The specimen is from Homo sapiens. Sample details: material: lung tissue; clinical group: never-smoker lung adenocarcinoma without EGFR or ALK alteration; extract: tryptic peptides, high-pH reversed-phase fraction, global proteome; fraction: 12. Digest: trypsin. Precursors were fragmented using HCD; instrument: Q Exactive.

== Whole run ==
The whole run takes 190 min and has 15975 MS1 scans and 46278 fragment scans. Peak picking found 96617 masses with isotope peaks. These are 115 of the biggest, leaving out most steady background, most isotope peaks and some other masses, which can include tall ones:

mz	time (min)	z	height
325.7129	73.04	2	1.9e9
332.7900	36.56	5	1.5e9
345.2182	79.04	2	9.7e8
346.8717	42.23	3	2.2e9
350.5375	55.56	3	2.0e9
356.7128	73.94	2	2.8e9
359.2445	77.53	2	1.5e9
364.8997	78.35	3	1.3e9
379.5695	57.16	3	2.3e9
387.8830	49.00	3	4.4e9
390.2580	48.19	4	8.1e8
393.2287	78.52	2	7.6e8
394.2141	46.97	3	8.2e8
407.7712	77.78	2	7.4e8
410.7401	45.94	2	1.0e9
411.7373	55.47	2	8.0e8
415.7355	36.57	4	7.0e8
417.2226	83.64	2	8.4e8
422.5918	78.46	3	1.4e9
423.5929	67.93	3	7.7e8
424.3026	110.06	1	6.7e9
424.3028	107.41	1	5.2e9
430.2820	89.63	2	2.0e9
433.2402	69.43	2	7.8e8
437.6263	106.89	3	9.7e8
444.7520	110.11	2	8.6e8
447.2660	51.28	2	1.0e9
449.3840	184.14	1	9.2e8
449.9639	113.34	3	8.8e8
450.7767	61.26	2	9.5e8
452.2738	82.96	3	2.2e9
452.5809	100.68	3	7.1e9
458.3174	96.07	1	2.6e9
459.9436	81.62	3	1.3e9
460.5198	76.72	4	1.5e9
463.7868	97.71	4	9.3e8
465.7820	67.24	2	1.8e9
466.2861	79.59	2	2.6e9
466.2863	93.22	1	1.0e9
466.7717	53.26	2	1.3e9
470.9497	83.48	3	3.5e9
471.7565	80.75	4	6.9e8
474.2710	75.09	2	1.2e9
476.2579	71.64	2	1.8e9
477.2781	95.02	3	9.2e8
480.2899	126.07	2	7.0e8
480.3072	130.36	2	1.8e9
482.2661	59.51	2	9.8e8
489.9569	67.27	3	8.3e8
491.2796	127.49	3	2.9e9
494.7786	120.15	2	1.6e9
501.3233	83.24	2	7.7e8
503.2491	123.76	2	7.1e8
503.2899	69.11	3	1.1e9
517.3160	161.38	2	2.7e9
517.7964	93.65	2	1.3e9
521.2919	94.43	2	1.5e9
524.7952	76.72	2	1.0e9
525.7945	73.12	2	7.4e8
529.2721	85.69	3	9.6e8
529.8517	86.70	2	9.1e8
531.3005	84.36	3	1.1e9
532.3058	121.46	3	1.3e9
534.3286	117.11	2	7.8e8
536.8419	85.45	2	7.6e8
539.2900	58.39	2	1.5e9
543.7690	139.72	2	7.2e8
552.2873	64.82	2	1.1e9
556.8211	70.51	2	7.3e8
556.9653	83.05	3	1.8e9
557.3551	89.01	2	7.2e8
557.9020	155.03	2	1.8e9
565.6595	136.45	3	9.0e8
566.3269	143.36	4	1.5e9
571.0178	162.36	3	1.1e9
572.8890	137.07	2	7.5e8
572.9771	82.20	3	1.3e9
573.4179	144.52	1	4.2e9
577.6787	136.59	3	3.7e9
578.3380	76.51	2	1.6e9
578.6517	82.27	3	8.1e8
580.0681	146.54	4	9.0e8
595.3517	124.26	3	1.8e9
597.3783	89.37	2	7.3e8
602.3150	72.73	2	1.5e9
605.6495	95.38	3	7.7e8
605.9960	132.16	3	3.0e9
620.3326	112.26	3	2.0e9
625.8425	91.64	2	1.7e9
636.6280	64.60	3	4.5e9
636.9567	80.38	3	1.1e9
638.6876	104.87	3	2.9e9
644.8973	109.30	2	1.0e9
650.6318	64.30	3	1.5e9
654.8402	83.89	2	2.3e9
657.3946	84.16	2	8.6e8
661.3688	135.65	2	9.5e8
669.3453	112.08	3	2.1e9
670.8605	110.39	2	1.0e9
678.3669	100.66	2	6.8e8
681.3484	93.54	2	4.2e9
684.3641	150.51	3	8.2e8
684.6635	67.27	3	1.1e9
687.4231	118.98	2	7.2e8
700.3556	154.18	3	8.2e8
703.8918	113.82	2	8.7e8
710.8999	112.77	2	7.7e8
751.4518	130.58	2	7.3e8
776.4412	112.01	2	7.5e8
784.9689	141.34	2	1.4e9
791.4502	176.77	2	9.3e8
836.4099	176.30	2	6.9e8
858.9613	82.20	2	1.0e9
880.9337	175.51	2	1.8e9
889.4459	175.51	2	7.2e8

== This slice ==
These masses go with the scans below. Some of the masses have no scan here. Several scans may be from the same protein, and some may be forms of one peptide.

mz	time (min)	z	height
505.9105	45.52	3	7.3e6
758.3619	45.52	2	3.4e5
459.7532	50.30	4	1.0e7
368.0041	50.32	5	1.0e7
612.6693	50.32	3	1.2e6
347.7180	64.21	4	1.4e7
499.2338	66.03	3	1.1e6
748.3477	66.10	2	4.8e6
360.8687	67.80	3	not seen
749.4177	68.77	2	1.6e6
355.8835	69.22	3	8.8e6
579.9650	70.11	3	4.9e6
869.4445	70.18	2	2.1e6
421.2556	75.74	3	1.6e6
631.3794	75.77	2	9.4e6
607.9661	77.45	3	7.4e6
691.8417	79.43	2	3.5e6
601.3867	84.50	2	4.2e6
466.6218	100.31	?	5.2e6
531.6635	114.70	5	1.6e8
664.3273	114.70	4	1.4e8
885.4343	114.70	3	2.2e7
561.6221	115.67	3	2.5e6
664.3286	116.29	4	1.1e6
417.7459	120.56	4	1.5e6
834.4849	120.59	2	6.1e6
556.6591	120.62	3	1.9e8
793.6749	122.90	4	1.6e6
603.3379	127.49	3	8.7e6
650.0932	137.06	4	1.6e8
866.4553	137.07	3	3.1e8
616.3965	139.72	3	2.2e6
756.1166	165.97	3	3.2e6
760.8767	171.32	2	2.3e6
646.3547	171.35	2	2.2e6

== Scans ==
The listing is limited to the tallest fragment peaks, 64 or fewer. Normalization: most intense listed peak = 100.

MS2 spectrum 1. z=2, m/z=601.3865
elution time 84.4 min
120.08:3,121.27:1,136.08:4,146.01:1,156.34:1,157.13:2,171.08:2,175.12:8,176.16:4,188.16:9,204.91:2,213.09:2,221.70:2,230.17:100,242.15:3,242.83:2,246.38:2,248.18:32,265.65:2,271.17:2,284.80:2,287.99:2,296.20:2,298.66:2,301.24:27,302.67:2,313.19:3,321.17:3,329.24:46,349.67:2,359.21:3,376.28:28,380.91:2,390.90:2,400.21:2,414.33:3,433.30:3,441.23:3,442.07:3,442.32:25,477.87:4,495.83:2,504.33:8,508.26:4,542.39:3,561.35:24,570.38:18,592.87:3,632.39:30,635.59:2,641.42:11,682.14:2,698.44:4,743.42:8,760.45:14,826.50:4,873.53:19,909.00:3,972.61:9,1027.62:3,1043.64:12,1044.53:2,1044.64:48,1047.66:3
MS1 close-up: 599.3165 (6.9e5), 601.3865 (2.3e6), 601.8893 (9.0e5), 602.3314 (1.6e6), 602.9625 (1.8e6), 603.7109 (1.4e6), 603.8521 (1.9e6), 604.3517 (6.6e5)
Ions assigned:
| m/z | ion |
|---|---|
| 230.17 | whole tag |
| 242.15 | internal IQ |
| 301.24 | a1 |
| 313.19 | internal IQA |
| 329.24 | b1 |
| 376.28 | y1 |
| 414.33 | a2 |
| 442.32 | b2 |
| 504.33 | y2 |
| 542.39 | a3 |
| 561.35 | y3 |
| 570.38 | b3 |
| 592.87 | parent-NH3^2 |
| 632.39 | y4 |
| 641.42 | b4 |
| 698.44 | b5 |
| 743.42 | y5-NH3 |
| 760.45 | y5 |
| 826.50 | b6 |
| 873.53 | y6 |
Proposed peptide: [+229.1629]-VIQAGQK[+229.1629] (0.99)
From: Steryl-sulfatase (STS, P08842)

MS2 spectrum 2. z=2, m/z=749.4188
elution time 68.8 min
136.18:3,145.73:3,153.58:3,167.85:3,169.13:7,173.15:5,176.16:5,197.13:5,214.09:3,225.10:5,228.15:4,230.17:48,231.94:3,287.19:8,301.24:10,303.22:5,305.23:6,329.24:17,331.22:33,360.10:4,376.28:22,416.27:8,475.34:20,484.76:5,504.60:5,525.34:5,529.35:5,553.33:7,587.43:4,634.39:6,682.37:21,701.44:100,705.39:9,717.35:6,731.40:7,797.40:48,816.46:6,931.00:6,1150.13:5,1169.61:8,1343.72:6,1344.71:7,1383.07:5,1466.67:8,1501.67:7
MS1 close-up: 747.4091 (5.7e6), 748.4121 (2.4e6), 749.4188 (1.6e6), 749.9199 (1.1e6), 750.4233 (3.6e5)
Ions assigned:
| m/z | ion |
|---|---|
| 225.10 | internal SH |
| 230.17 | whole tag |
| 301.24 | a1 |
| 329.24 | b1 |
| 376.28 | y1 |
| 416.27 | b2 |
| 475.34 | y2 |
| 525.34 | a3 |
| 553.33 | b3 |
| 682.37 | b4 |
| 701.44 | y4 |
| 797.40 | b5 |
| 816.46 | y5 |
| 1169.61 | y8 |
Proposed peptide: [+229.1629]-VSHEDPEVK[+229.1629] (0.99)
From: Immunoglobulin gamma-1 heavy chain (P0DOX5) (or a close relative)

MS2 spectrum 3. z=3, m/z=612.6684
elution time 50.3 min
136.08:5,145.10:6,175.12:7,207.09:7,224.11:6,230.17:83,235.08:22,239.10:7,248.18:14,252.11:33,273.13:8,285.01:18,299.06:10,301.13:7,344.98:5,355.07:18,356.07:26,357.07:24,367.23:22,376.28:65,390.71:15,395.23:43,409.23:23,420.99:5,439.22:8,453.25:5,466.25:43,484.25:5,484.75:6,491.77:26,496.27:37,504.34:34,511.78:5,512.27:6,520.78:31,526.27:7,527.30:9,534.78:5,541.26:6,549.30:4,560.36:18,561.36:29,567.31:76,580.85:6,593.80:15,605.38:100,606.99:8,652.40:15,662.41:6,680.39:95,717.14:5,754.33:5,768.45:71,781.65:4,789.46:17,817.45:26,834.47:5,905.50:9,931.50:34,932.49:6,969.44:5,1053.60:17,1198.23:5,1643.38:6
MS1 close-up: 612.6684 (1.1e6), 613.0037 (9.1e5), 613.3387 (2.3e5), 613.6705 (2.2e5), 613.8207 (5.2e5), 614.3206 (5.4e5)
Ions assigned:
| m/z | ion |
|---|---|
| 136.08 | imm(Y) |
| 224.11 | internal HN-CO |
| 230.17 | whole tag |
| 252.11 | internal HN |
| 273.13 | internal HY-CO |
| 301.13 | internal HY |
| 367.23 | b1 |
| 376.28 | y1 |
| 409.23 | b5^2 |
| 453.25 | y5^2 |
| 466.25 | b6^2 |
| 496.27 | b2 |
| 504.34 | y2 |
| 526.27 | b7-NH3^2 |
| 534.78 | b7^2 |
| 567.31 | b3 |
| 605.38 | y3 |
| 606.99 | parent-NH3^3 |
| 652.40 | a4 |
| 680.39 | b4 |
| 768.45 | y4 |
| 789.46 | a5 |
| 817.45 | b5 |
| 905.50 | y5 |
| 931.50 | b6 |
Proposed peptide: [+229.1629]-HEALHNHYTQK[+229.1629] (0.99)
From: Immunoglobulin gamma-1 heavy chain (P0DOX5) (or a close relative)

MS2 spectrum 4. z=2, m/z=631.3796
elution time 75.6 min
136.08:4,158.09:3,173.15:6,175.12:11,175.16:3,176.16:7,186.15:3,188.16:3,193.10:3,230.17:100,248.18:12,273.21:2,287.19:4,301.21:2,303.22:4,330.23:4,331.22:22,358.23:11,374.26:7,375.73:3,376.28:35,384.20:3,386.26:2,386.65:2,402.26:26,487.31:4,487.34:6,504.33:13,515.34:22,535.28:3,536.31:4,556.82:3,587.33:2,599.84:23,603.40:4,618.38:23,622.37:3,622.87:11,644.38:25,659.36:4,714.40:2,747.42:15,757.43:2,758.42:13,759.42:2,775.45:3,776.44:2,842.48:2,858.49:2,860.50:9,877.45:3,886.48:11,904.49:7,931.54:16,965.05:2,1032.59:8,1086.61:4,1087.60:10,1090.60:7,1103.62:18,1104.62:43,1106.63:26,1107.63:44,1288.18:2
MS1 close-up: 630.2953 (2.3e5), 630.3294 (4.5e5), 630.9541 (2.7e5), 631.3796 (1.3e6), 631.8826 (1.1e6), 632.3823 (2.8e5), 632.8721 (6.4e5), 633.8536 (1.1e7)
Ions assigned:
| m/z | ion |
|---|---|
| 230.17 | whole tag |
| 303.22 | a1 |
| 331.22 | b1 |
| 374.26 | a2 |
| 376.28 | y1 |
| 402.26 | b2 |
| 487.31 | y2-NH3 |
| 487.34 | a3 |
| 504.33 | y2 |
| 515.34 | b3 |
| 618.38 | y3 |
| 622.37 | parent-H2O^2 |
| 622.87 | parent-NH3^2 |
| 644.38 | b4 |
| 747.42 | y4 |
| 758.42 | b5 |
| 858.49 | a6 |
| 860.50 | y5 |
| 886.48 | b6 |
| 931.54 | y6 |
Proposed peptide: [+229.1629]-TALENQK[+229.1629] (0.99)
From: Syntaxin-4 (STX4, Q12846)

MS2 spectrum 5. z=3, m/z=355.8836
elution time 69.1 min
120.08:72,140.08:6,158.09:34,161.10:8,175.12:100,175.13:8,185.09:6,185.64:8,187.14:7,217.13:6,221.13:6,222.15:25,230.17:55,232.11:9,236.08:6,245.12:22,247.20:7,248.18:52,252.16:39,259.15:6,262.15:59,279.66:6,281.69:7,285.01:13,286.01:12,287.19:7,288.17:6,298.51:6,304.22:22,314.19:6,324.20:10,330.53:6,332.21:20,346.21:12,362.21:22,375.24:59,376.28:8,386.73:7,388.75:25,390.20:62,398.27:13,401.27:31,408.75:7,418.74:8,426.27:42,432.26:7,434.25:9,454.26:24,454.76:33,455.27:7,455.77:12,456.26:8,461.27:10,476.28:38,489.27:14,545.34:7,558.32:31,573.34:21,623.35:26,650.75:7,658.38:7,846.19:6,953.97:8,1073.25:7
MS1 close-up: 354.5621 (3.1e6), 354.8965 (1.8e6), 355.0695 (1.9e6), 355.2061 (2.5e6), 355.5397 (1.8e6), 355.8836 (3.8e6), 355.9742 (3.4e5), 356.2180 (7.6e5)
Ions assigned:
| m/z | ion |
|---|---|
| 120.08 | imm(F) |
| 158.09 | y1-NH3 |
| 175.12 | y1 |
| 222.15 | b2^2 |
| 230.17 | whole tag |
| 245.12 | y2-NH3 |
| 262.15 | y2 |
| 287.19 | b1 |
| 346.21 | b4^2 |
| 362.21 | internal FTI |
| 375.24 | y3 |
| 426.27 | b2-NH3 |
| 476.28 | y4 |
| 573.34 | b3-NH3 |
| 623.35 | y5 |
Proposed peptide: [+229.1629]-GRFTISR (0.95)
From: Immunoglobulin gamma-1 heavy chain (P0DOX5) (or a close relative)

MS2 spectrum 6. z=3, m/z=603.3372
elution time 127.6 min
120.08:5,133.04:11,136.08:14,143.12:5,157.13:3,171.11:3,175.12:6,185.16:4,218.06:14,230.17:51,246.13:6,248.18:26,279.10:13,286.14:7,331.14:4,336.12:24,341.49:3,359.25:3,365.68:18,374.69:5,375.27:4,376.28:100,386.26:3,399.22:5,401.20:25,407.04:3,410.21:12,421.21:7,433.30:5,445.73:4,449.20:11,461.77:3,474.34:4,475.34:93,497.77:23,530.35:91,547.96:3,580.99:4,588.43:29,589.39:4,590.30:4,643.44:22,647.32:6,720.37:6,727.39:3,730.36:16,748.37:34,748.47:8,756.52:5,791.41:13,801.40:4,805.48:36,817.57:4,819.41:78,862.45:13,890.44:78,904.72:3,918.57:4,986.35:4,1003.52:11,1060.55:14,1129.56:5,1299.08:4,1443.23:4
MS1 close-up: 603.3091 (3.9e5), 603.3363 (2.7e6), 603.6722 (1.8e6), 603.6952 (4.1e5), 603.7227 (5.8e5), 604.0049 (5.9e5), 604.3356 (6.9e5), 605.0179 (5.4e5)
Ions assigned:
| m/z | ion |
|---|---|
| 133.04 | imm(C(cam)) |
| 143.12 | internal LG-CO |
| 171.11 | internal LG |
| 218.06 | internal GC[+57.0215] |
| 230.17 | whole tag |
| 331.14 | internal LGC[+57.0215] |
| 359.25 | y1-NH3 |
| 376.28 | y1 |
| 475.34 | y2 |
| 588.43 | y3 |
| 590.30 | b4 |
| 647.32 | b5 |
| 720.37 | a6 |
| 730.36 | b6-H2O |
| 748.37 | b6 |
| 748.47 | y4 |
| 791.41 | a7 |
| 801.40 | b7-H2O |
| 805.48 | y5 |
| 819.41 | b7 |
| 862.45 | a8 |
| 890.44 | b8 |
| 918.57 | y6 |
| 1003.52 | b9 |
| 1060.55 | b10 |
Proposed peptide: [+229.1629]-ST[+27.9949]SGGTAALGC[+57.0215]LVK[+229.1629] (0.30); [+229.1629]-STS[+27.9949]GGTAALGC[+57.0215]LVK[+229.1629] (0.30); [+229.1629]-S[+27.9949]TSGGTAALGC[+57.0215]LVK[+229.1629] (0.25)
From: Immunoglobulin gamma-1 heavy chain (P0DOX5) (or a close relative)

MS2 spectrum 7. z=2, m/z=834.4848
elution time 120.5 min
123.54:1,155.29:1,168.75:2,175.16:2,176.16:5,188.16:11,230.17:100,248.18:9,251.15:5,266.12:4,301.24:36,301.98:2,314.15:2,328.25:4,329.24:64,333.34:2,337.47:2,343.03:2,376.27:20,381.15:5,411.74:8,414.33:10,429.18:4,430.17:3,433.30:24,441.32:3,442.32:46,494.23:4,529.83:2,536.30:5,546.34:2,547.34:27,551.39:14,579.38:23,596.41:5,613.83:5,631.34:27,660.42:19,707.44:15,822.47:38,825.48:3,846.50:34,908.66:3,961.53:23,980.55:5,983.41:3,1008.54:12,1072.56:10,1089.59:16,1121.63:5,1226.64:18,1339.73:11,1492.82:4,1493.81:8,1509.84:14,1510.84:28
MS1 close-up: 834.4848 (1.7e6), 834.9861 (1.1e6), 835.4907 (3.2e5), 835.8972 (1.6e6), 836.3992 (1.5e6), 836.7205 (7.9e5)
Ions assigned:
| m/z | ion |
|---|---|
| 230.17 | whole tag |
| 251.15 | internal LH |
| 266.12 | internal HQ |
| 301.24 | a1 |
| 329.24 | b1 |
| 376.27 | y1 |
| 381.15 | internal HQD |
| 411.74 | b5^2 |
| 414.33 | a2 |
| 430.17 | internal QDW |
| 433.30 | y2 |
| 442.32 | b2 |
| 494.23 | internal LHQD |
| 547.34 | y3 |
| 551.39 | a3 |
| 579.38 | b3 |
| 613.83 | y8^2 |
| 660.42 | y4 |
| 707.44 | b4 |
| 822.47 | b5 |
| 825.48 | parent-H2O^2 |
| 846.50 | y5 |
| 961.53 | y6 |
| 980.55 | a6 |
| 1008.54 | b6 |
| 1072.56 | y7-NH3 |
| 1089.59 | y7 |
| 1121.63 | b7 |
| 1226.64 | y8 |
| 1339.73 | y9 |
Proposed peptide: [+229.1629]-VLHQDWLNGK[+229.1629] (0.99)
From: Immunoglobulin gamma-1 heavy chain (P0DOX5) (or a close relative)

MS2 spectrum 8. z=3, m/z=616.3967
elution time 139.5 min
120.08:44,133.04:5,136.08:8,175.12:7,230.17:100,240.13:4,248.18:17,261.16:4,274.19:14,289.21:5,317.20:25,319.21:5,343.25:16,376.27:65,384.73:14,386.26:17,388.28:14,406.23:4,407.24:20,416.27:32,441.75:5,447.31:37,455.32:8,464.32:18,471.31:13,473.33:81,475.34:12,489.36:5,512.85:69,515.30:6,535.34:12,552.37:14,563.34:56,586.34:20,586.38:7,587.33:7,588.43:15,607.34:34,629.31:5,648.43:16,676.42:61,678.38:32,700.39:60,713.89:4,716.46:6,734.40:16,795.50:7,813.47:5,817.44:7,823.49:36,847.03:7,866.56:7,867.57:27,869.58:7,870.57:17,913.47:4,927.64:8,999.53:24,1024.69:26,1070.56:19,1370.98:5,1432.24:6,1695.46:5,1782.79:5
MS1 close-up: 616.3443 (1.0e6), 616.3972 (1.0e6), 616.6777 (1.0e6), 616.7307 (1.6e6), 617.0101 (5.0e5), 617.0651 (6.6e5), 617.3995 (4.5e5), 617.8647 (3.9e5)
Ions assigned:
| m/z | ion |
|---|---|
| 120.08 | imm(F) |
| 230.17 | whole tag |
| 261.16 | internal FL |
| 289.21 | a1 |
| 317.20 | b1 |
| 376.27 | y1 |
| 388.28 | a2 |
| 416.27 | b2 |
| 455.32 | y2-H2O |
| 464.32 | y4^2 |
| 473.33 | y2 |
| 512.85 | y5^2 |
| 535.34 | a3 |
| 552.37 | internal PPK[+229.1629] |
| 563.34 | b3 |
| 586.38 | y6^2 |
| 648.43 | a4 |
| 676.42 | b4 |
| 716.46 | y8^2 |
| 795.50 | a5 |
| 823.49 | b5 |
| 927.64 | y4 |
| 1024.69 | y5 |
Proposed peptide: [+229.1629]-SVFLFPPK[+229.1629]PK[+229.1629] (0.85); [+229.1629]-SVFIFPPK[+229.1629]PK[+229.1629] (0.10)
From: Immunoglobulin gamma-1 heavy chain (P0DOX5) (or a close relative)

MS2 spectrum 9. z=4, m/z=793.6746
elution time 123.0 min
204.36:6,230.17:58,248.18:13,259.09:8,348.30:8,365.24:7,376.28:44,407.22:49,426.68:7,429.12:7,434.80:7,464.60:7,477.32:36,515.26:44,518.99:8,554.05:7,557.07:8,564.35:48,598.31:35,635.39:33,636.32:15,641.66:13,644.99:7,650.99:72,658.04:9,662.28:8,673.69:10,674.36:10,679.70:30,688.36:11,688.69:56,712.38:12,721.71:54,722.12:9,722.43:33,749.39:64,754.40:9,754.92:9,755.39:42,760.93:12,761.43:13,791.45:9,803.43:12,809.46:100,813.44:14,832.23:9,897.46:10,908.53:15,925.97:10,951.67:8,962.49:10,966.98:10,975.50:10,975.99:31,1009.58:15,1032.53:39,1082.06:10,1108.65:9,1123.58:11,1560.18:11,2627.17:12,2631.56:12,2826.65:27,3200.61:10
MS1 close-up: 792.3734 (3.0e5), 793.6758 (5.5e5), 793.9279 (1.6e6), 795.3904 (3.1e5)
Ions assigned:
| m/z | ion |
|---|---|
| 230.17 | whole tag |
| 376.28 | y1 |
| 477.32 | y2 |
| 564.35 | y3 |
| 635.39 | y4 |
| 688.36 | b16^3 |
| 688.69 | b16^3 isotope |
| 722.43 | y5 |
| 754.92 | y13^2 |
| 791.45 | y6-H2O |
| 809.46 | y6 |
| 908.53 | y7 |
| 966.98 | b15-NH3^2 |
| 975.50 | b15^2 |
| 975.99 | b15^2 isotope |
| 1009.58 | y8 |
| 1108.65 | y9 |
| 1123.58 | b18-NH3^2 |
Proposed peptide: [+229.1629]-IRDTAMFFAHWGQ[+0.9840]GTLVTVSSASTK[+229.1629] picked at isotope +1 (0.75); [+229.1629]-IRDTAMFFAHWGQGTLVTVSSASTK[+229.1629] picked at isotope +2 (0.15)
From: Immunoglobulin gamma-1 heavy chain (P0DOX5)

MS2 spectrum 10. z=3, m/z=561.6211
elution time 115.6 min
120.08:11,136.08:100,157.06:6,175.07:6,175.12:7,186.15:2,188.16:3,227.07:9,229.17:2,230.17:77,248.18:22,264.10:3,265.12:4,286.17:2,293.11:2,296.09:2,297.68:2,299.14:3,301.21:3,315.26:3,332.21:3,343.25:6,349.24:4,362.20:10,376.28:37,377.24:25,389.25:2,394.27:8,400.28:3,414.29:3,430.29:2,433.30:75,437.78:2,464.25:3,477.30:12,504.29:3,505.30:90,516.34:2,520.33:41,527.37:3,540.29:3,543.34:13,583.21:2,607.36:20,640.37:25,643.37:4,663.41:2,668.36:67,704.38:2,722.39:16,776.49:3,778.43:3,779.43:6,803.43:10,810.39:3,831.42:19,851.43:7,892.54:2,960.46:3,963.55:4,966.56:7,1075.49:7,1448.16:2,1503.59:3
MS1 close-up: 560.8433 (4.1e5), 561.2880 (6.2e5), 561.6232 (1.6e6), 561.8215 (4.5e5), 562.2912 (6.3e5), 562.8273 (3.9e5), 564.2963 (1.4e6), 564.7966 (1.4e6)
Ions assigned:
| m/z | ion |
|---|---|
| 120.08 | imm(F) |
| 136.08 | imm(Y) |
| 157.06 | internal SS-H2O |
| 175.07 | internal SS |
| 230.17 | whole tag |
| 265.12 | internal YE-CO |
| 293.11 | internal YE |
| 349.24 | a1 |
| 376.28 | y1 |
| 377.24 | b1 |
| 433.30 | y2 |
| 477.30 | a2 |
| 505.30 | b2 |
| 520.33 | y3 |
| 607.36 | y4 |
| 640.37 | a3 |
| 668.36 | b3 |
| 704.38 | y5-H2O |
| 722.39 | y5 |
| 803.43 | a4 |
| 831.42 | b4 |
| 851.43 | y6 |
| 960.46 | b5 |
| 1075.49 | b6 |
Proposed peptide: [+229.1629]-FQYYEDSSGK[+229.1629] picked at isotope +1 (0.99)
From: Integrin beta-3 (ITGB3, P05106)

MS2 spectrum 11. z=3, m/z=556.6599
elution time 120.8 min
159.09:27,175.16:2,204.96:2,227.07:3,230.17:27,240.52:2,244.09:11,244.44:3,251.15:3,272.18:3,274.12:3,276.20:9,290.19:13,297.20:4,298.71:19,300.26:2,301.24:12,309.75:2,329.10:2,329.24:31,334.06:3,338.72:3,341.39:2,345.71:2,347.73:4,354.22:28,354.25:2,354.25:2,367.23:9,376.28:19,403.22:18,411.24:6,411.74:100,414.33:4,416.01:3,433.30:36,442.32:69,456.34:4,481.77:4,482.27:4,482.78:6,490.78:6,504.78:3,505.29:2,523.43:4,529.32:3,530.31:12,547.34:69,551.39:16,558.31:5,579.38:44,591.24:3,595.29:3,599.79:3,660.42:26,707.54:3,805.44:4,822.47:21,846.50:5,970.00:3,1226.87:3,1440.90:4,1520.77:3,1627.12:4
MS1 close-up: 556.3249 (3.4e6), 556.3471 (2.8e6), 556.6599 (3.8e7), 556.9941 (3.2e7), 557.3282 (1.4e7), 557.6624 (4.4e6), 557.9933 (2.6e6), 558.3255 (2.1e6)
Same neutral mass as scan 7, in a different charge state and at about the same time. The peaks in common include that scan's b3, b5, b5^2, y1, y2, y3, y4 and y5.
Ions assigned:
| m/z | ion |
|---|---|
| 159.09 | imm(W) |
| 230.17 | whole tag |
| 244.09 | internal QD |
| 251.15 | internal LH |
| 290.19 | b3^2 |
| 301.24 | a1 |
| 329.24 | b1 |
| 345.71 | b4-NH3^2 |
| 354.22 | b4^2 |
| 376.28 | y1 |
| 403.22 | b5-NH3^2 |
| 411.74 | b5^2 |
| 414.33 | a2 |
| 433.30 | y2 |
| 442.32 | b2 |
| 504.78 | b6^2 |
| 530.31 | y3-NH3 |
| 547.34 | y3 |
| 551.39 | a3 |
| 579.38 | b3 |
| 660.42 | y4 |
| 805.44 | b5-NH3 |
| 822.47 | b5 |
| 846.50 | y5 |
Proposed peptide: [+229.1629]-VLHQDWLNGK[+229.1629] (0.99)
From: Immunoglobulin gamma-1 heavy chain (P0DOX5) (or a close relative)

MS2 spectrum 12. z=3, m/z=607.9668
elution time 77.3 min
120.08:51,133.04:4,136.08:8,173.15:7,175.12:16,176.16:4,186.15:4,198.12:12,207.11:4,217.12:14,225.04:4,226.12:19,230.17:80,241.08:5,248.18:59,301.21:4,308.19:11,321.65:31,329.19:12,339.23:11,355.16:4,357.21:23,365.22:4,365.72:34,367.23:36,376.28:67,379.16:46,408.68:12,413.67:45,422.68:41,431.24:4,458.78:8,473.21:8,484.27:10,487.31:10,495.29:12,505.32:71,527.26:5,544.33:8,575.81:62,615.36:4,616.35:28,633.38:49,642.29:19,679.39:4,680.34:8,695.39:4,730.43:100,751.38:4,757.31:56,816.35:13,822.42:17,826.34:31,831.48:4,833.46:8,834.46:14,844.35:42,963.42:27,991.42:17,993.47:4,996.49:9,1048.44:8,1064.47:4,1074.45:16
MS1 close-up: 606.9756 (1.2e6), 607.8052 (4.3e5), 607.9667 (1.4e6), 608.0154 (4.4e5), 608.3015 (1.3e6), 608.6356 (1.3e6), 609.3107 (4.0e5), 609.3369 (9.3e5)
Ions assigned:
| m/z | ion |
|---|---|
| 120.08 | imm(F) |
| 133.04 | imm(C(cam)) |
| 198.12 | internal PQ-CO |
| 226.12 | internal PQ |
| 230.17 | whole tag |
| 308.19 | y3-H2O^2 |
| 321.65 | b3^2 |
| 339.23 | a1 |
| 355.16 | internal PQE |
| 357.21 | y4-NH3^2 |
| 365.72 | y4^2 |
| 367.23 | b1 |
| 376.28 | y1 |
| 379.16 | b4^2 |
| 413.67 | b5-H2O^2 |
| 422.68 | b5^2 |
| 487.31 | y2-H2O |
| 505.32 | y2 |
| 527.26 | b2 |
| 615.36 | y3-H2O |
| 616.35 | y3-NH3 |
| 633.38 | y3 |
| 642.29 | b3 |
| 730.43 | y4 |
| 757.31 | b4 |
| 816.35 | a5 |
| 826.34 | b5-H2O |
| 831.48 | y5 |
| 844.35 | b5 |
| 963.42 | a6 |
| 991.42 | b6 |
| 1074.45 | b7-H2O |
Proposed peptide: [+229.1629]-HC[+57.0215]DDSFTPQEK[+229.1629] (0.99)
From: Oxygen-dependent coproporphyrinogen-III oxidase, mitochondrial (CPOX, P36551)

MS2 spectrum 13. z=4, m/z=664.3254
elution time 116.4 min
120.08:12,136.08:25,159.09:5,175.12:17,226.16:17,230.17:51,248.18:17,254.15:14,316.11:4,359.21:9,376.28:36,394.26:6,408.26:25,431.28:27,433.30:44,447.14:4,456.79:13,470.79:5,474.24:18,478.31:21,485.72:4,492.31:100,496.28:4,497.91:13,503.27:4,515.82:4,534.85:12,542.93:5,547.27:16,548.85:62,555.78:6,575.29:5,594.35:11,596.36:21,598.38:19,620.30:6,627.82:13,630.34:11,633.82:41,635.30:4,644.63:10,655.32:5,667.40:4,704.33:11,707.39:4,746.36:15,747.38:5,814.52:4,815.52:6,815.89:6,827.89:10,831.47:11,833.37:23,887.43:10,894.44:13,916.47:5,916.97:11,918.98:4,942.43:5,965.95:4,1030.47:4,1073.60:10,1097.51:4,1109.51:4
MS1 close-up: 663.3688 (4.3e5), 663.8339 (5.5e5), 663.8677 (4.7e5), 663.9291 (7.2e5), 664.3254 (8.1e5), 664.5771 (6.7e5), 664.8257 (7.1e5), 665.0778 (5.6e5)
Ions assigned:
| m/z | ion |
|---|---|
| 120.08 | imm(F) |
| 136.08 | imm(Y) |
| 230.17 | whole tag |
| 359.21 | b1 |
| 376.28 | y1 |
| 433.30 | y2 |
| 474.24 | b2 |
| 485.72 | b6^2 |
| 497.91 | b10^3 |
| 575.29 | b3 |
| 596.36 | y3 |
| 704.33 | b4 |
| 707.39 | y4-NH3 |
| 746.36 | b10^2 |
| 827.89 | b11^2 |
| 833.37 | b5 |
| 965.95 | b13^2 |
Proposed peptide: [+229.1629]-EDTEEHHLRDYFEQYGK[+229.1629] (0.99)
From: Heterogeneous nuclear ribonucleoprotein A1 (HNRNPA1, P09651) (or a close relative)

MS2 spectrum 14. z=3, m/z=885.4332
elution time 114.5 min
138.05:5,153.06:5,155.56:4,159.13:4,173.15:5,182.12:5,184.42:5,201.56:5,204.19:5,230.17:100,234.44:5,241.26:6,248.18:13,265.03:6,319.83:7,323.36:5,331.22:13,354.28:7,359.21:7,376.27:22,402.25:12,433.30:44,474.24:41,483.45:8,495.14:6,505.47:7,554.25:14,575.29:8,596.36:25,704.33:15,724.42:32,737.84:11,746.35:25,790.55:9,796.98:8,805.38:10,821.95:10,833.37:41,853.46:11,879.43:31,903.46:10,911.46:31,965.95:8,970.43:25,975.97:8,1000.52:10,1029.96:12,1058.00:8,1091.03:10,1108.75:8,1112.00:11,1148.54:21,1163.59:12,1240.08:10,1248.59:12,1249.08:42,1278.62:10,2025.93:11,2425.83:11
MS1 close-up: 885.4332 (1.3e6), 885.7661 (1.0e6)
Same neutral mass as scan 13, in a different charge state, but 2 min earlier. Shared peaks include scan 13's b3, b4, b5, b10^2, b13^2, y1, y2 and y3.
Ions assigned:
| m/z | ion |
|---|---|
| 230.17 | whole tag |
| 331.22 | a1 |
| 359.21 | b1 |
| 376.27 | y1 |
| 433.30 | y2 |
| 474.24 | b2 |
| 554.25 | b7^2 |
| 575.29 | b3 |
| 596.36 | y3 |
| 704.33 | b4 |
| 724.42 | y4 |
| 737.84 | b10-NH3^2 |
| 746.35 | b10^2 |
| 805.38 | a5 |
| 833.37 | b5 |
| 853.46 | y5 |
| 879.43 | parent-H2O^3 |
| 911.46 | y12^2 |
| 965.95 | b13^2 |
| 970.43 | b6 |
| 975.97 | y13^2 |
| 1000.52 | y6 |
| 1029.96 | b14^2 |
| 1091.03 | y15^2 |
| 1148.54 | y16^2 |
| 1163.59 | y7 |
| 1278.62 | y8 |
Proposed peptide: [+229.1629]-EDTEEHHLRDYFEQYGK[+229.1629] (0.99)
From: Heterogeneous nuclear ribonucleoprotein A1 (HNRNPA1, P09651) (or a close relative)

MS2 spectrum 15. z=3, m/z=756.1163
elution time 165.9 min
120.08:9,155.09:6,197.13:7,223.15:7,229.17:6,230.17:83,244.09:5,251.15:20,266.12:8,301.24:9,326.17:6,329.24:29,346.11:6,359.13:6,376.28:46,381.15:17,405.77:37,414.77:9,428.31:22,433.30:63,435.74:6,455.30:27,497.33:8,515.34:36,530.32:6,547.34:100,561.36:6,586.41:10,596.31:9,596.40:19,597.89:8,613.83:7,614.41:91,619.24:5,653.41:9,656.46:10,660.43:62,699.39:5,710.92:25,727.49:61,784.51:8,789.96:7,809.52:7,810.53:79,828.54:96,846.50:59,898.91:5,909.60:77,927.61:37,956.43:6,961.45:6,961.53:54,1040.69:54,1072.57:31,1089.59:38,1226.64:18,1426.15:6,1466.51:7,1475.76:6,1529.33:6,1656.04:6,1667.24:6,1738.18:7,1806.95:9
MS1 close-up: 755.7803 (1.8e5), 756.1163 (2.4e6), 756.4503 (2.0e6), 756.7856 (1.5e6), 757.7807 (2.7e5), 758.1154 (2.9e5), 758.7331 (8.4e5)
Against scan 11, this peptide measures about 598.37 Da heavier. The peaks in common include that scan's b1, y1, y2, y3, y4 and y5. Shifted by that mass, divided by the ion's charge: that scan's b2 to 1040.69 (b8 here), b4^2 to 653.41 (b10^2 here), b5^2 to 710.92 (b11^2 here).
Ions assigned:
| m/z | ion |
|---|---|
| 223.15 | internal LH-CO |
| 230.17 | whole tag |
| 244.09 | internal QD |
| 251.15 | internal LH |
| 266.12 | internal HQ |
| 301.24 | a1 |
| 329.24 | b1 |
| 376.28 | y1 |
| 381.15 | internal HQD |
| 428.31 | b2 |
| 433.30 | y2 |
| 497.33 | b3-H2O |
| 515.34 | b3 |
| 530.32 | y3-NH3 |
| 547.34 | y3 |
| 586.41 | a4 |
| 596.40 | b4-H2O |
| 613.83 | y8^2 |
| 614.41 | b4 |
| 653.41 | b10^2 |
| 660.43 | y4 |
| 710.92 | b11^2 |
| 727.49 | b5 |
| 810.53 | b6-H2O |
| 828.54 | b6 |
| 846.50 | y5 |
| 909.60 | b7-H2O |
| 927.61 | b7 |
| 961.53 | y6 |
| 1040.69 | b8 |
| 1072.57 | y7-NH3 |
| 1089.59 | y7 |
| 1226.64 | y8 |
Proposed peptide: [+229.1629]-VVSVLTVLHQDWLNGK[+229.1629] (0.99)
From: Immunoglobulin gamma-1 heavy chain (P0DOX5) (or a close relative)

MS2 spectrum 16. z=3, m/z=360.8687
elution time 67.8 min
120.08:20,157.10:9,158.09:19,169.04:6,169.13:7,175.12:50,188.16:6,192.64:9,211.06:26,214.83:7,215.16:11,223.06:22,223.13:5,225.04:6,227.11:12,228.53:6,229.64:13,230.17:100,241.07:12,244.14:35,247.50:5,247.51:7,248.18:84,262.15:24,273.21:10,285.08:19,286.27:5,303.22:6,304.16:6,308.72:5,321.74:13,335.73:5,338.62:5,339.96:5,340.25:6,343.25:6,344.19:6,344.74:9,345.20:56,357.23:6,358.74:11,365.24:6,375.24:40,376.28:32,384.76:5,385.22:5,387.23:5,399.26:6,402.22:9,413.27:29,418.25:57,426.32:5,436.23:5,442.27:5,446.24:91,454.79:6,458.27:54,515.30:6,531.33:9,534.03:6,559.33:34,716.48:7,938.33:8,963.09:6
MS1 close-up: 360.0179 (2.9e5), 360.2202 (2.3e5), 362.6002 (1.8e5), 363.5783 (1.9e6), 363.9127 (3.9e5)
Ions assigned:
| m/z | ion |
|---|---|
| 158.09 | y1-NH3 |
| 175.12 | y1 |
| 230.17 | whole tag |
| 244.14 | y2-H2O |
| 262.15 | y2 |
| 345.20 | b1 |
| 357.23 | y3-H2O |
| 375.24 | y3 |
| 418.25 | a2 |
| 446.24 | b2 |
| 458.27 | y4-CH4SO |
| 531.33 | a3 |
| 559.33 | b3 |
Proposed peptide: [+229.1629]-DTLM[+15.9949]ISR (0.98)
From: Immunoglobulin gamma-1 heavy chain (P0DOX5) (or a close relative)

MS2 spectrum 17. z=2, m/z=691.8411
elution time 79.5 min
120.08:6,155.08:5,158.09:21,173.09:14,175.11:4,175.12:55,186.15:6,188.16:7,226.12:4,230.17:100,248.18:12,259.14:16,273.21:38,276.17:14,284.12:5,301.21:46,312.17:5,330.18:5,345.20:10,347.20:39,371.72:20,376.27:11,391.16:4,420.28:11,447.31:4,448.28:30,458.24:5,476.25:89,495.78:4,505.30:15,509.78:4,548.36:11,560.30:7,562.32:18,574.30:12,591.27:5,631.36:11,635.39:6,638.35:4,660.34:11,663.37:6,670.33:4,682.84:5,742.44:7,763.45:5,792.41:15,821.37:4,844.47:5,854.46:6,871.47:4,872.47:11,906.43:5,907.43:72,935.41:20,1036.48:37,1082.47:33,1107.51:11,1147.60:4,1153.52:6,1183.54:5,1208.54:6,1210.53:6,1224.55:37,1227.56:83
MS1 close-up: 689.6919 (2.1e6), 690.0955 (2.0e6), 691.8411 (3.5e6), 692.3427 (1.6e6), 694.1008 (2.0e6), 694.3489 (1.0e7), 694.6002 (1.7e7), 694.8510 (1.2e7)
Ions assigned:
| m/z | ion |
|---|---|
| 120.08 | imm(F) |
| 155.08 | internal AT-H2O |
| 158.09 | y1-NH3 |
| 173.09 | internal AT |
| 175.12 | y1 |
| 230.17 | whole tag |
| 259.14 | y2-NH3 |
| 273.21 | a1 |
| 276.17 | y2 |
| 301.21 | b1 |
| 330.18 | y3-NH3 |
| 347.20 | y3 |
| 391.16 | internal FGGE |
| 420.28 | a2 |
| 448.28 | b2 |
| 458.24 | y4-H2O |
| 476.25 | y4 |
| 505.30 | b3 |
| 562.32 | b4 |
| 591.27 | y5 |
| 682.84 | parent-H2O^2 |
| 792.41 | b6 |
| 821.37 | y7 |
| 907.43 | b7 |
| 935.41 | y9 |
| 1036.48 | b8 |
| 1082.47 | y10 |
| 1107.51 | b9 |
Proposed peptide: [+229.1629]-AFGGETDEATR (0.95)
From: Aldehyde dehydrogenase family 3 member A2 (ALDH3A2, P51648)

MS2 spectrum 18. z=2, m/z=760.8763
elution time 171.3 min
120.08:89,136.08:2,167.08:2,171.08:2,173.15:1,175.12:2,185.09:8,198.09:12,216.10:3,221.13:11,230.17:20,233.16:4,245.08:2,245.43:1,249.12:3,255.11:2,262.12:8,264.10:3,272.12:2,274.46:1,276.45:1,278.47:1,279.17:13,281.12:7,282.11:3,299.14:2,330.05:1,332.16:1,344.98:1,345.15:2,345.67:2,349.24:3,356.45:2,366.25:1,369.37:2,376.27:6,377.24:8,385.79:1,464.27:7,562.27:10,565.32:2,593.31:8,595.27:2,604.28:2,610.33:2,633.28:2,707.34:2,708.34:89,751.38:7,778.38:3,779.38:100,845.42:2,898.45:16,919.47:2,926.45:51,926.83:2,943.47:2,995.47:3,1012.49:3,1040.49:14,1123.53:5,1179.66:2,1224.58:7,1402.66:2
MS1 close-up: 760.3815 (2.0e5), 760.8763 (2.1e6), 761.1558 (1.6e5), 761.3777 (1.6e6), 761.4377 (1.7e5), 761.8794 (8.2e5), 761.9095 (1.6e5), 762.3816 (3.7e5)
Ions assigned:
| m/z | ion |
|---|---|
| 120.08 | imm(F) |
| 198.09 | internal NT-H2O |
| 216.10 | internal NT |
| 221.13 | internal TF-CO |
| 230.17 | whole tag |
| 245.08 | internal ED |
| 249.12 | internal TF |
| 262.12 | internal FN |
| 279.17 | y2 |
| 349.24 | a1 |
| 377.24 | b1 |
| 464.27 | b2 |
| 565.32 | a3 |
| 593.31 | b3 |
| 708.34 | b4 |
| 751.38 | a5 |
| 779.38 | b5 |
| 898.45 | a6 |
| 926.45 | b6 |
| 1012.49 | a7 |
| 1040.49 | b7 |
| 1123.53 | b8-H2O |
| 1224.58 | b9-H2O |
Proposed peptide: [+229.1629]-FSEDAFNTTFI (0.99)
From: Ras-related protein Rab-8B (RAB8B, Q92930)

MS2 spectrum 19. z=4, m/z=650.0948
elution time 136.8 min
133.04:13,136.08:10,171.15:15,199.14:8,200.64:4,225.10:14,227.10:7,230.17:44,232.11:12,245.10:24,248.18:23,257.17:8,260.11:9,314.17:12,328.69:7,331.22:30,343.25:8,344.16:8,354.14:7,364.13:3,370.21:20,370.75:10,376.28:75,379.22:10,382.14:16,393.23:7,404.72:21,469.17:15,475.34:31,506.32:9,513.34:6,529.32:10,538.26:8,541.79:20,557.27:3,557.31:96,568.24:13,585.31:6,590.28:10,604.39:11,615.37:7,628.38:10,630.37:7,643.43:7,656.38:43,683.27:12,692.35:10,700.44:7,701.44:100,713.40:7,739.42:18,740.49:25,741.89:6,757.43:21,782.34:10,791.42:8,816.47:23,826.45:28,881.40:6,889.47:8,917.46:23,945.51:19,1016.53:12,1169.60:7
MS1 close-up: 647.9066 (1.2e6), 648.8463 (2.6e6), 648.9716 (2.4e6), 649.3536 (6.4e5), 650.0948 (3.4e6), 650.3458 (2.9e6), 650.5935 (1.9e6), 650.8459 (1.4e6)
Relative to scan 2, the neutral mass is about 1099.53 Da heavier. The peaks in common include scan 2's y1, y2, y4, y5 and y8.
Ions assigned:
| m/z | ion |
|---|---|
| 133.04 | imm(C(cam)) |
| 171.15 | internal VV-CO |
| 199.14 | internal VV |
| 225.10 | internal SH |
| 227.10 | internal PE |
| 230.17 | whole tag |
| 232.11 | internal C[+57.0215]V-CO |
| 260.11 | internal C[+57.0215]V |
| 314.17 | internal VVD |
| 331.22 | b1 |
| 354.14 | internal SHE |
| 364.13 | internal HED-H2O |
| 376.28 | y1 |
| 382.14 | internal HED |
| 469.17 | internal SHED |
| 475.34 | y2 |
| 529.32 | a3 |
| 541.79 | y7^2 |
| 557.31 | b3 |
| 585.31 | y8^2 |
| 604.39 | y3 |
| 628.38 | a4 |
| 656.38 | b4 |
| 692.35 | y10^2 |
| 701.44 | y4 |
| 739.42 | b5-H2O |
| 741.89 | y11^2 |
| 757.43 | b5 |
| 791.42 | y12^2 |
| 816.47 | y5 |
| 889.47 | a6 |
| 917.46 | b6 |
| 945.51 | y6 |
| 1016.53 | b7 |
| 1169.60 | y8 |
Proposed peptide: [+229.1629]-TPEVTC[+57.0215]VVVDVSHEDPEVK[+229.1629] (0.99)
From: Immunoglobulin gamma-1 heavy chain (P0DOX5) (or a close relative)

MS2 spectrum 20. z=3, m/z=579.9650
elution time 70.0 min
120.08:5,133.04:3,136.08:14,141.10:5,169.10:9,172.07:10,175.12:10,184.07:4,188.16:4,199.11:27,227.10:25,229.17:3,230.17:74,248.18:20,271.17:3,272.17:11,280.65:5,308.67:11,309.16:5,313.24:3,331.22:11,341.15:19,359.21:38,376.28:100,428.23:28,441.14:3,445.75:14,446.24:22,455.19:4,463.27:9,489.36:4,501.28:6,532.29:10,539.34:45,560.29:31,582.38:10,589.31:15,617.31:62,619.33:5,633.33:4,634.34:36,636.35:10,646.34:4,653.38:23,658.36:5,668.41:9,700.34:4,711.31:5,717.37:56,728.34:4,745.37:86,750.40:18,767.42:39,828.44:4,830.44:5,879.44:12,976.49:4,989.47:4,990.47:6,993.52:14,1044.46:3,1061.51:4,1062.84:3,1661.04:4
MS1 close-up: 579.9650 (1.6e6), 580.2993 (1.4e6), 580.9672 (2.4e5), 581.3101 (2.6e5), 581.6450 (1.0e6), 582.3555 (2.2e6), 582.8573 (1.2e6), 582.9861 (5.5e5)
Ions assigned:
| m/z | ion |
|---|---|
| 136.08 | imm(Y) |
| 172.07 | internal NG |
| 199.11 | internal PE-CO |
| 227.10 | internal PE |
| 230.17 | whole tag |
| 331.22 | a1 |
| 341.15 | internal PEN |
| 359.21 | b1 |
| 376.28 | y1 |
| 428.23 | b2-H2O |
| 446.24 | b2 |
| 455.19 | internal PENN |
| 532.29 | a3 |
| 539.34 | y2 |
| 560.29 | b3 |
| 589.31 | a4 |
| 617.31 | b4 |
| 636.35 | y3-NH3 |
| 653.38 | y3 |
| 717.37 | a5 |
| 728.34 | b5-NH3 |
| 745.37 | b5 |
| 750.40 | y4-NH3 |
| 767.42 | y4 |
| 879.44 | y5-NH3 |
| 976.49 | y6-NH3 |
| 993.52 | y6 |
Proposed peptide: [+229.1629]-ESNGQPENNYK[+229.1629] (0.99)
From: Immunoglobulin gamma-1 heavy chain (P0DOX5) (or a close relative)

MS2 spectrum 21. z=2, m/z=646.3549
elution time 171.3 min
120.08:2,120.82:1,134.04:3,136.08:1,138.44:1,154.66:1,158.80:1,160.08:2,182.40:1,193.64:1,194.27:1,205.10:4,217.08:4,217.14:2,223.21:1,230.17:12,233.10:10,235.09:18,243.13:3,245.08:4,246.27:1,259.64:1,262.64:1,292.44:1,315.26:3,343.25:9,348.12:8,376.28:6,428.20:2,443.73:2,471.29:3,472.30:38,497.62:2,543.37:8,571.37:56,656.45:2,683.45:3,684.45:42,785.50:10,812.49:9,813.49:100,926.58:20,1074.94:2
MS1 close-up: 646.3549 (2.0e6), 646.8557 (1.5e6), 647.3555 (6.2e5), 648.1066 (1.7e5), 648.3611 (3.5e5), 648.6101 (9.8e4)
Ions assigned:
| m/z | ion |
|---|---|
| 134.04 | y1 |
| 205.10 | internal MT-CO |
| 217.08 | y2-H2O |
| 230.17 | whole tag |
| 233.10 | internal MT |
| 235.09 | y2 |
| 243.13 | internal IE |
| 315.26 | a1 |
| 343.25 | b1 |
| 348.12 | y3-H2O |
| 472.30 | b2 |
| 543.37 | a3 |
| 571.37 | b3 |
| 656.45 | a4 |
| 684.45 | b4 |
| 785.50 | a5 |
| 813.49 | b5 |
| 926.58 | b6 |
Proposed peptide: [+229.1629]-IEVIEIMTD (0.99)
From: Heterogeneous nuclear ribonucleoprotein A1 (HNRNPA1, P09651) (or a close relative)

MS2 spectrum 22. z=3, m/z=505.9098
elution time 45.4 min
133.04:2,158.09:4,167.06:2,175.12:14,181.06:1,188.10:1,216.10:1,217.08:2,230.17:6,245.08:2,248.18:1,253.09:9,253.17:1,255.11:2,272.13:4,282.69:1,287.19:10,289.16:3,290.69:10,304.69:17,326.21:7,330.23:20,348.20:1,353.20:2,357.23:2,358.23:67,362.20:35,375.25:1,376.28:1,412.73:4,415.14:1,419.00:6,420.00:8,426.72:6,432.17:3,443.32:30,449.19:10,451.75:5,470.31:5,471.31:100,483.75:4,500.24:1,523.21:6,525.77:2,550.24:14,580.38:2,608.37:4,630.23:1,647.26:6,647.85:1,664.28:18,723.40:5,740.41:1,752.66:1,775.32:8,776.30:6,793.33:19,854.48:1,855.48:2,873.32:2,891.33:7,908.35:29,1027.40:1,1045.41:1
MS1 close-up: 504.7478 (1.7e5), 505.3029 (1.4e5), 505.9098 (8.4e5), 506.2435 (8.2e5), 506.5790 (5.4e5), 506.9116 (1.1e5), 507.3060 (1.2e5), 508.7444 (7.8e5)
Ions assigned:
| m/z | ion |
|---|---|
| 133.04 | imm(C(cam)) |
| 158.09 | y1-NH3 |
| 175.12 | y1 |
| 188.10 | internal NT-CO |
| 216.10 | internal NT |
| 217.08 | internal DE-CO |
| 230.17 | whole tag |
| 245.08 | internal DE |
| 253.09 | internal HD |
| 272.13 | y2-NH3 |
| 287.19 | b1 |
| 289.16 | y2 |
| 304.69 | b4^2 |
| 330.23 | a2 |
| 353.20 | b5-H2O^2 |
| 358.23 | b2 |
| 362.20 | b5^2 |
| 426.72 | b6^2 |
| 432.17 | y3-NH3 |
| 443.32 | a3 |
| 449.19 | y3 |
| 471.31 | b3 |
| 483.75 | b7^2 |
| 500.24 | parent-NH3^3 |
| 523.21 | y8^2 |
| 550.24 | y4 |
| 580.38 | a4 |
| 608.37 | b4 |
| 647.26 | y5-NH3 |
| 664.28 | y5 |
| 723.40 | b5 |
| 775.32 | y6-H2O |
| 776.30 | y6-NH3 |
| 793.33 | y6 |
| 891.33 | y7-NH3 |
| 908.35 | y7 |
| 1027.40 | y8-H2O |
| 1045.41 | y8 |
Proposed peptide: [+229.1629]-GALHDENTC[+57.0215]NR (0.99)
From: Integrin beta-3 (ITGB3, P05106)

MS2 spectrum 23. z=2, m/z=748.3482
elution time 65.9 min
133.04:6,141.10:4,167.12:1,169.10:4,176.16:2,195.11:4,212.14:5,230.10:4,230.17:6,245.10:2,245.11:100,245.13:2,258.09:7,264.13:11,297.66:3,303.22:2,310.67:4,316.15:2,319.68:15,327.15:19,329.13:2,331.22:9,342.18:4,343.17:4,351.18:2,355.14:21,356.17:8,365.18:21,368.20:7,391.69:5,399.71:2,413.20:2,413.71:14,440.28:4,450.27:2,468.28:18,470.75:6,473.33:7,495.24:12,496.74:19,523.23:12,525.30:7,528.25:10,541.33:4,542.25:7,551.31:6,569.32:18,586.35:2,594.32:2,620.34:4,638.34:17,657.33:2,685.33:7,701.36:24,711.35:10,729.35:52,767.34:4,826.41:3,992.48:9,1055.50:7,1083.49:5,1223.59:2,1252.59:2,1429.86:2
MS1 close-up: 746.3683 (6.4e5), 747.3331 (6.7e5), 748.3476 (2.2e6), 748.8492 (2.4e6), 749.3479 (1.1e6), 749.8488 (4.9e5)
Ions assigned:
| m/z | ion |
|---|---|
| 133.04 | imm(C(cam)) |
| 141.10 | internal PA-CO |
| 167.12 | internal PP-CO |
| 169.10 | internal PA |
| 195.11 | internal PP |
| 230.10 | internal C[+57.0215]P-CO |
| 230.17 | whole tag |
| 245.11 | y2 |
| 258.09 | internal C[+57.0215]P |
| 303.22 | a1 |
| 316.15 | y3 |
| 329.13 | internal C[+57.0215]PA |
| 331.22 | b1 |
| 355.14 | internal C[+57.0215]PP |
| 413.20 | y4 |
| 413.71 | b5^2 |
| 440.28 | a2 |
| 450.27 | b2-H2O |
| 468.28 | b2 |
| 523.23 | internal PPC[+57.0215]PA |
| 541.33 | a3 |
| 542.25 | b7^2 |
| 551.31 | b3-H2O |
| 569.32 | b3 |
| 701.36 | a4 |
| 711.35 | b4-H2O |
| 729.35 | b4 |
| 767.34 | y7 |
| 826.41 | b5 |
| 1055.50 | a7 |
| 1083.49 | b7 |
Proposed peptide: [+229.1629]-THTC[+57.0215]PPC[+57.0215]PAPE (0.99)
From: Immunoglobulin gamma-1 heavy chain (P0DOX5) (or a close relative)

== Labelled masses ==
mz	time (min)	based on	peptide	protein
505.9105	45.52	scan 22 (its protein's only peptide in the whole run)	[+229.1629]-GALHDENTC[+57.0215]NR	ITGB3 (rests on one peptide)
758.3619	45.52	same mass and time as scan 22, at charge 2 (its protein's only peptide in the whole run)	[+229.1629]-GALHDENTC[+57.0215]NR	ITGB3 (rests on one peptide)
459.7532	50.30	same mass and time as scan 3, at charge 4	[+229.1629]-HEALHNHYTQK[+229.1629]	Immunoglobulin gamma-1 heavy chain (P0DOX5) (or a close relative)
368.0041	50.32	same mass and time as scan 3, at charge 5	[+229.1629]-HEALHNHYTQK[+229.1629]	Immunoglobulin gamma-1 heavy chain (P0DOX5) (or a close relative)
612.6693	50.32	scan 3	[+229.1629]-HEALHNHYTQK[+229.1629]	Immunoglobulin gamma-1 heavy chain (P0DOX5) (or a close relative)
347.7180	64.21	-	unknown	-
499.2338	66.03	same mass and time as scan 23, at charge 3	[+229.1629]-THTC[+57.0215]PPC[+57.0215]PAPE	Immunoglobulin gamma-1 heavy chain (P0DOX5) (or a close relative)
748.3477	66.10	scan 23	[+229.1629]-THTC[+57.0215]PPC[+57.0215]PAPE	Immunoglobulin gamma-1 heavy chain (P0DOX5) (or a close relative)
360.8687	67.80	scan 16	[+229.1629]-DTLM[+15.9949]ISR	Immunoglobulin gamma-1 heavy chain (P0DOX5) (or a close relative)
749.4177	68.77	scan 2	[+229.1629]-VSHEDPEVK[+229.1629]	Immunoglobulin gamma-1 heavy chain (P0DOX5) (or a close relative)
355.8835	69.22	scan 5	[+229.1629]-GRFTISR	Immunoglobulin gamma-1 heavy chain (P0DOX5) (or a close relative)
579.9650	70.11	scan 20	[+229.1629]-ESNGQPENNYK[+229.1629]	Immunoglobulin gamma-1 heavy chain (P0DOX5) (or a close relative)
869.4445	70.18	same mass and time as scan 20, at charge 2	[+229.1629]-ESNGQPENNYK[+229.1629]	Immunoglobulin gamma-1 heavy chain (P0DOX5) (or a close relative)
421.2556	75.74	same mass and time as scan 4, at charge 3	[+229.1629]-TALENQK[+229.1629]	STX4
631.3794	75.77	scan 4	[+229.1629]-TALENQK[+229.1629]	STX4
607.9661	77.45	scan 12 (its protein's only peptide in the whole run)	[+229.1629]-HC[+57.0215]DDSFTPQEK[+229.1629]	CPOX (rests on one peptide)
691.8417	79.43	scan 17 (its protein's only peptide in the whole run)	[+229.1629]-AFGGETDEATR	ALDH3A2 (rests on one peptide)
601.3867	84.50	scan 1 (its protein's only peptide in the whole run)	[+229.1629]-VIQAGQK[+229.1629]	STS (rests on one peptide)
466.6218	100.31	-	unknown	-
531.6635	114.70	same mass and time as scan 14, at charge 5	[+229.1629]-EDTEEHHLRDYFEQYGK[+229.1629]	HNRNPA1 (or a close relative)
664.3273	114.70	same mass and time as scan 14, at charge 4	[+229.1629]-EDTEEHHLRDYFEQYGK[+229.1629]	HNRNPA1 (or a close relative)
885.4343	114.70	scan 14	[+229.1629]-EDTEEHHLRDYFEQYGK[+229.1629]	HNRNPA1 (or a close relative)
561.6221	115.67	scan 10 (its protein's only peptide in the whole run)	[+229.1629]-FQYYEDSSGK[+229.1629] picked at isotope +1	ITGB3 (rests on one peptide)
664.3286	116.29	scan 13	[+229.1629]-EDTEEHHLRDYFEQYGK[+229.1629]	HNRNPA1 (or a close relative)
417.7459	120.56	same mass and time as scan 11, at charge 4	[+229.1629]-VLHQDWLNGK[+229.1629]	Immunoglobulin gamma-1 heavy chain (P0DOX5) (or a close relative)
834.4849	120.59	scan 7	[+229.1629]-VLHQDWLNGK[+229.1629]	Immunoglobulin gamma-1 heavy chain (P0DOX5) (or a close relative)
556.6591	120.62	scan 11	[+229.1629]-VLHQDWLNGK[+229.1629]	Immunoglobulin gamma-1 heavy chain (P0DOX5) (or a close relative)
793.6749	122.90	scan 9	[+229.1629]-IRDTAMFFAHWGQ[+0.9840]GTLVTVSSASTK[+229.1629] picked at isotope +1 (uncertain)	Immunoglobulin gamma-1 heavy chain (P0DOX5)
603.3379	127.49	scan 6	[+229.1629]-ST[+27.9949]SGGTAALGC[+57.0215]LVK[+229.1629] (site uncertain)	Immunoglobulin gamma-1 heavy chain (P0DOX5) (or a close relative)
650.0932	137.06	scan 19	[+229.1629]-TPEVTC[+57.0215]VVVDVSHEDPEVK[+229.1629]	Immunoglobulin gamma-1 heavy chain (P0DOX5) (or a close relative)
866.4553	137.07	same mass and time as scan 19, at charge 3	[+229.1629]-TPEVTC[+57.0215]VVVDVSHEDPEVK[+229.1629]	Immunoglobulin gamma-1 heavy chain (P0DOX5) (or a close relative)
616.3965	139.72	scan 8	[+229.1629]-SVFLFPPK[+229.1629]PK[+229.1629]	Immunoglobulin gamma-1 heavy chain (P0DOX5) (or a close relative)
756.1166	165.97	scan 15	[+229.1629]-VVSVLTVLHQDWLNGK[+229.1629]	Immunoglobulin gamma-1 heavy chain (P0DOX5) (or a close relative)
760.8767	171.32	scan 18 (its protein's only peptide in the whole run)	[+229.1629]-FSEDAFNTTFI	RAB8B (rests on one peptide)
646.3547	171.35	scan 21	[+229.1629]-IEVIEIMTD	HNRNPA1 (or a close relative)

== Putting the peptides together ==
- Scans 2, 3, 5, 6, 7, 8, 9, 11, 15, 16, 19, 20 and 23: 12 peptides of Immunoglobulin gamma-1 heavy chain (P0DOX5). These scans cover residues 66-72, 99-123, 136-149, 225-235, 241-276, 304-319, 384-394 and 431-441 of its 449 residues. 11 of the peptides could also come from a close relative.
- Scans 10 and 22: 2 peptides of Integrin beta-3 (ITGB3, P05106). These scans cover residues 649-659 and 693-702 of its 788 residues.
- Scans 13, 14 and 21: 2 peptides of Heterogeneous nuclear ribonucleoprotein A1 (HNRNPA1, P09651). These scans cover residues 114-139 of its 372 residues. Each could also come from a close relative.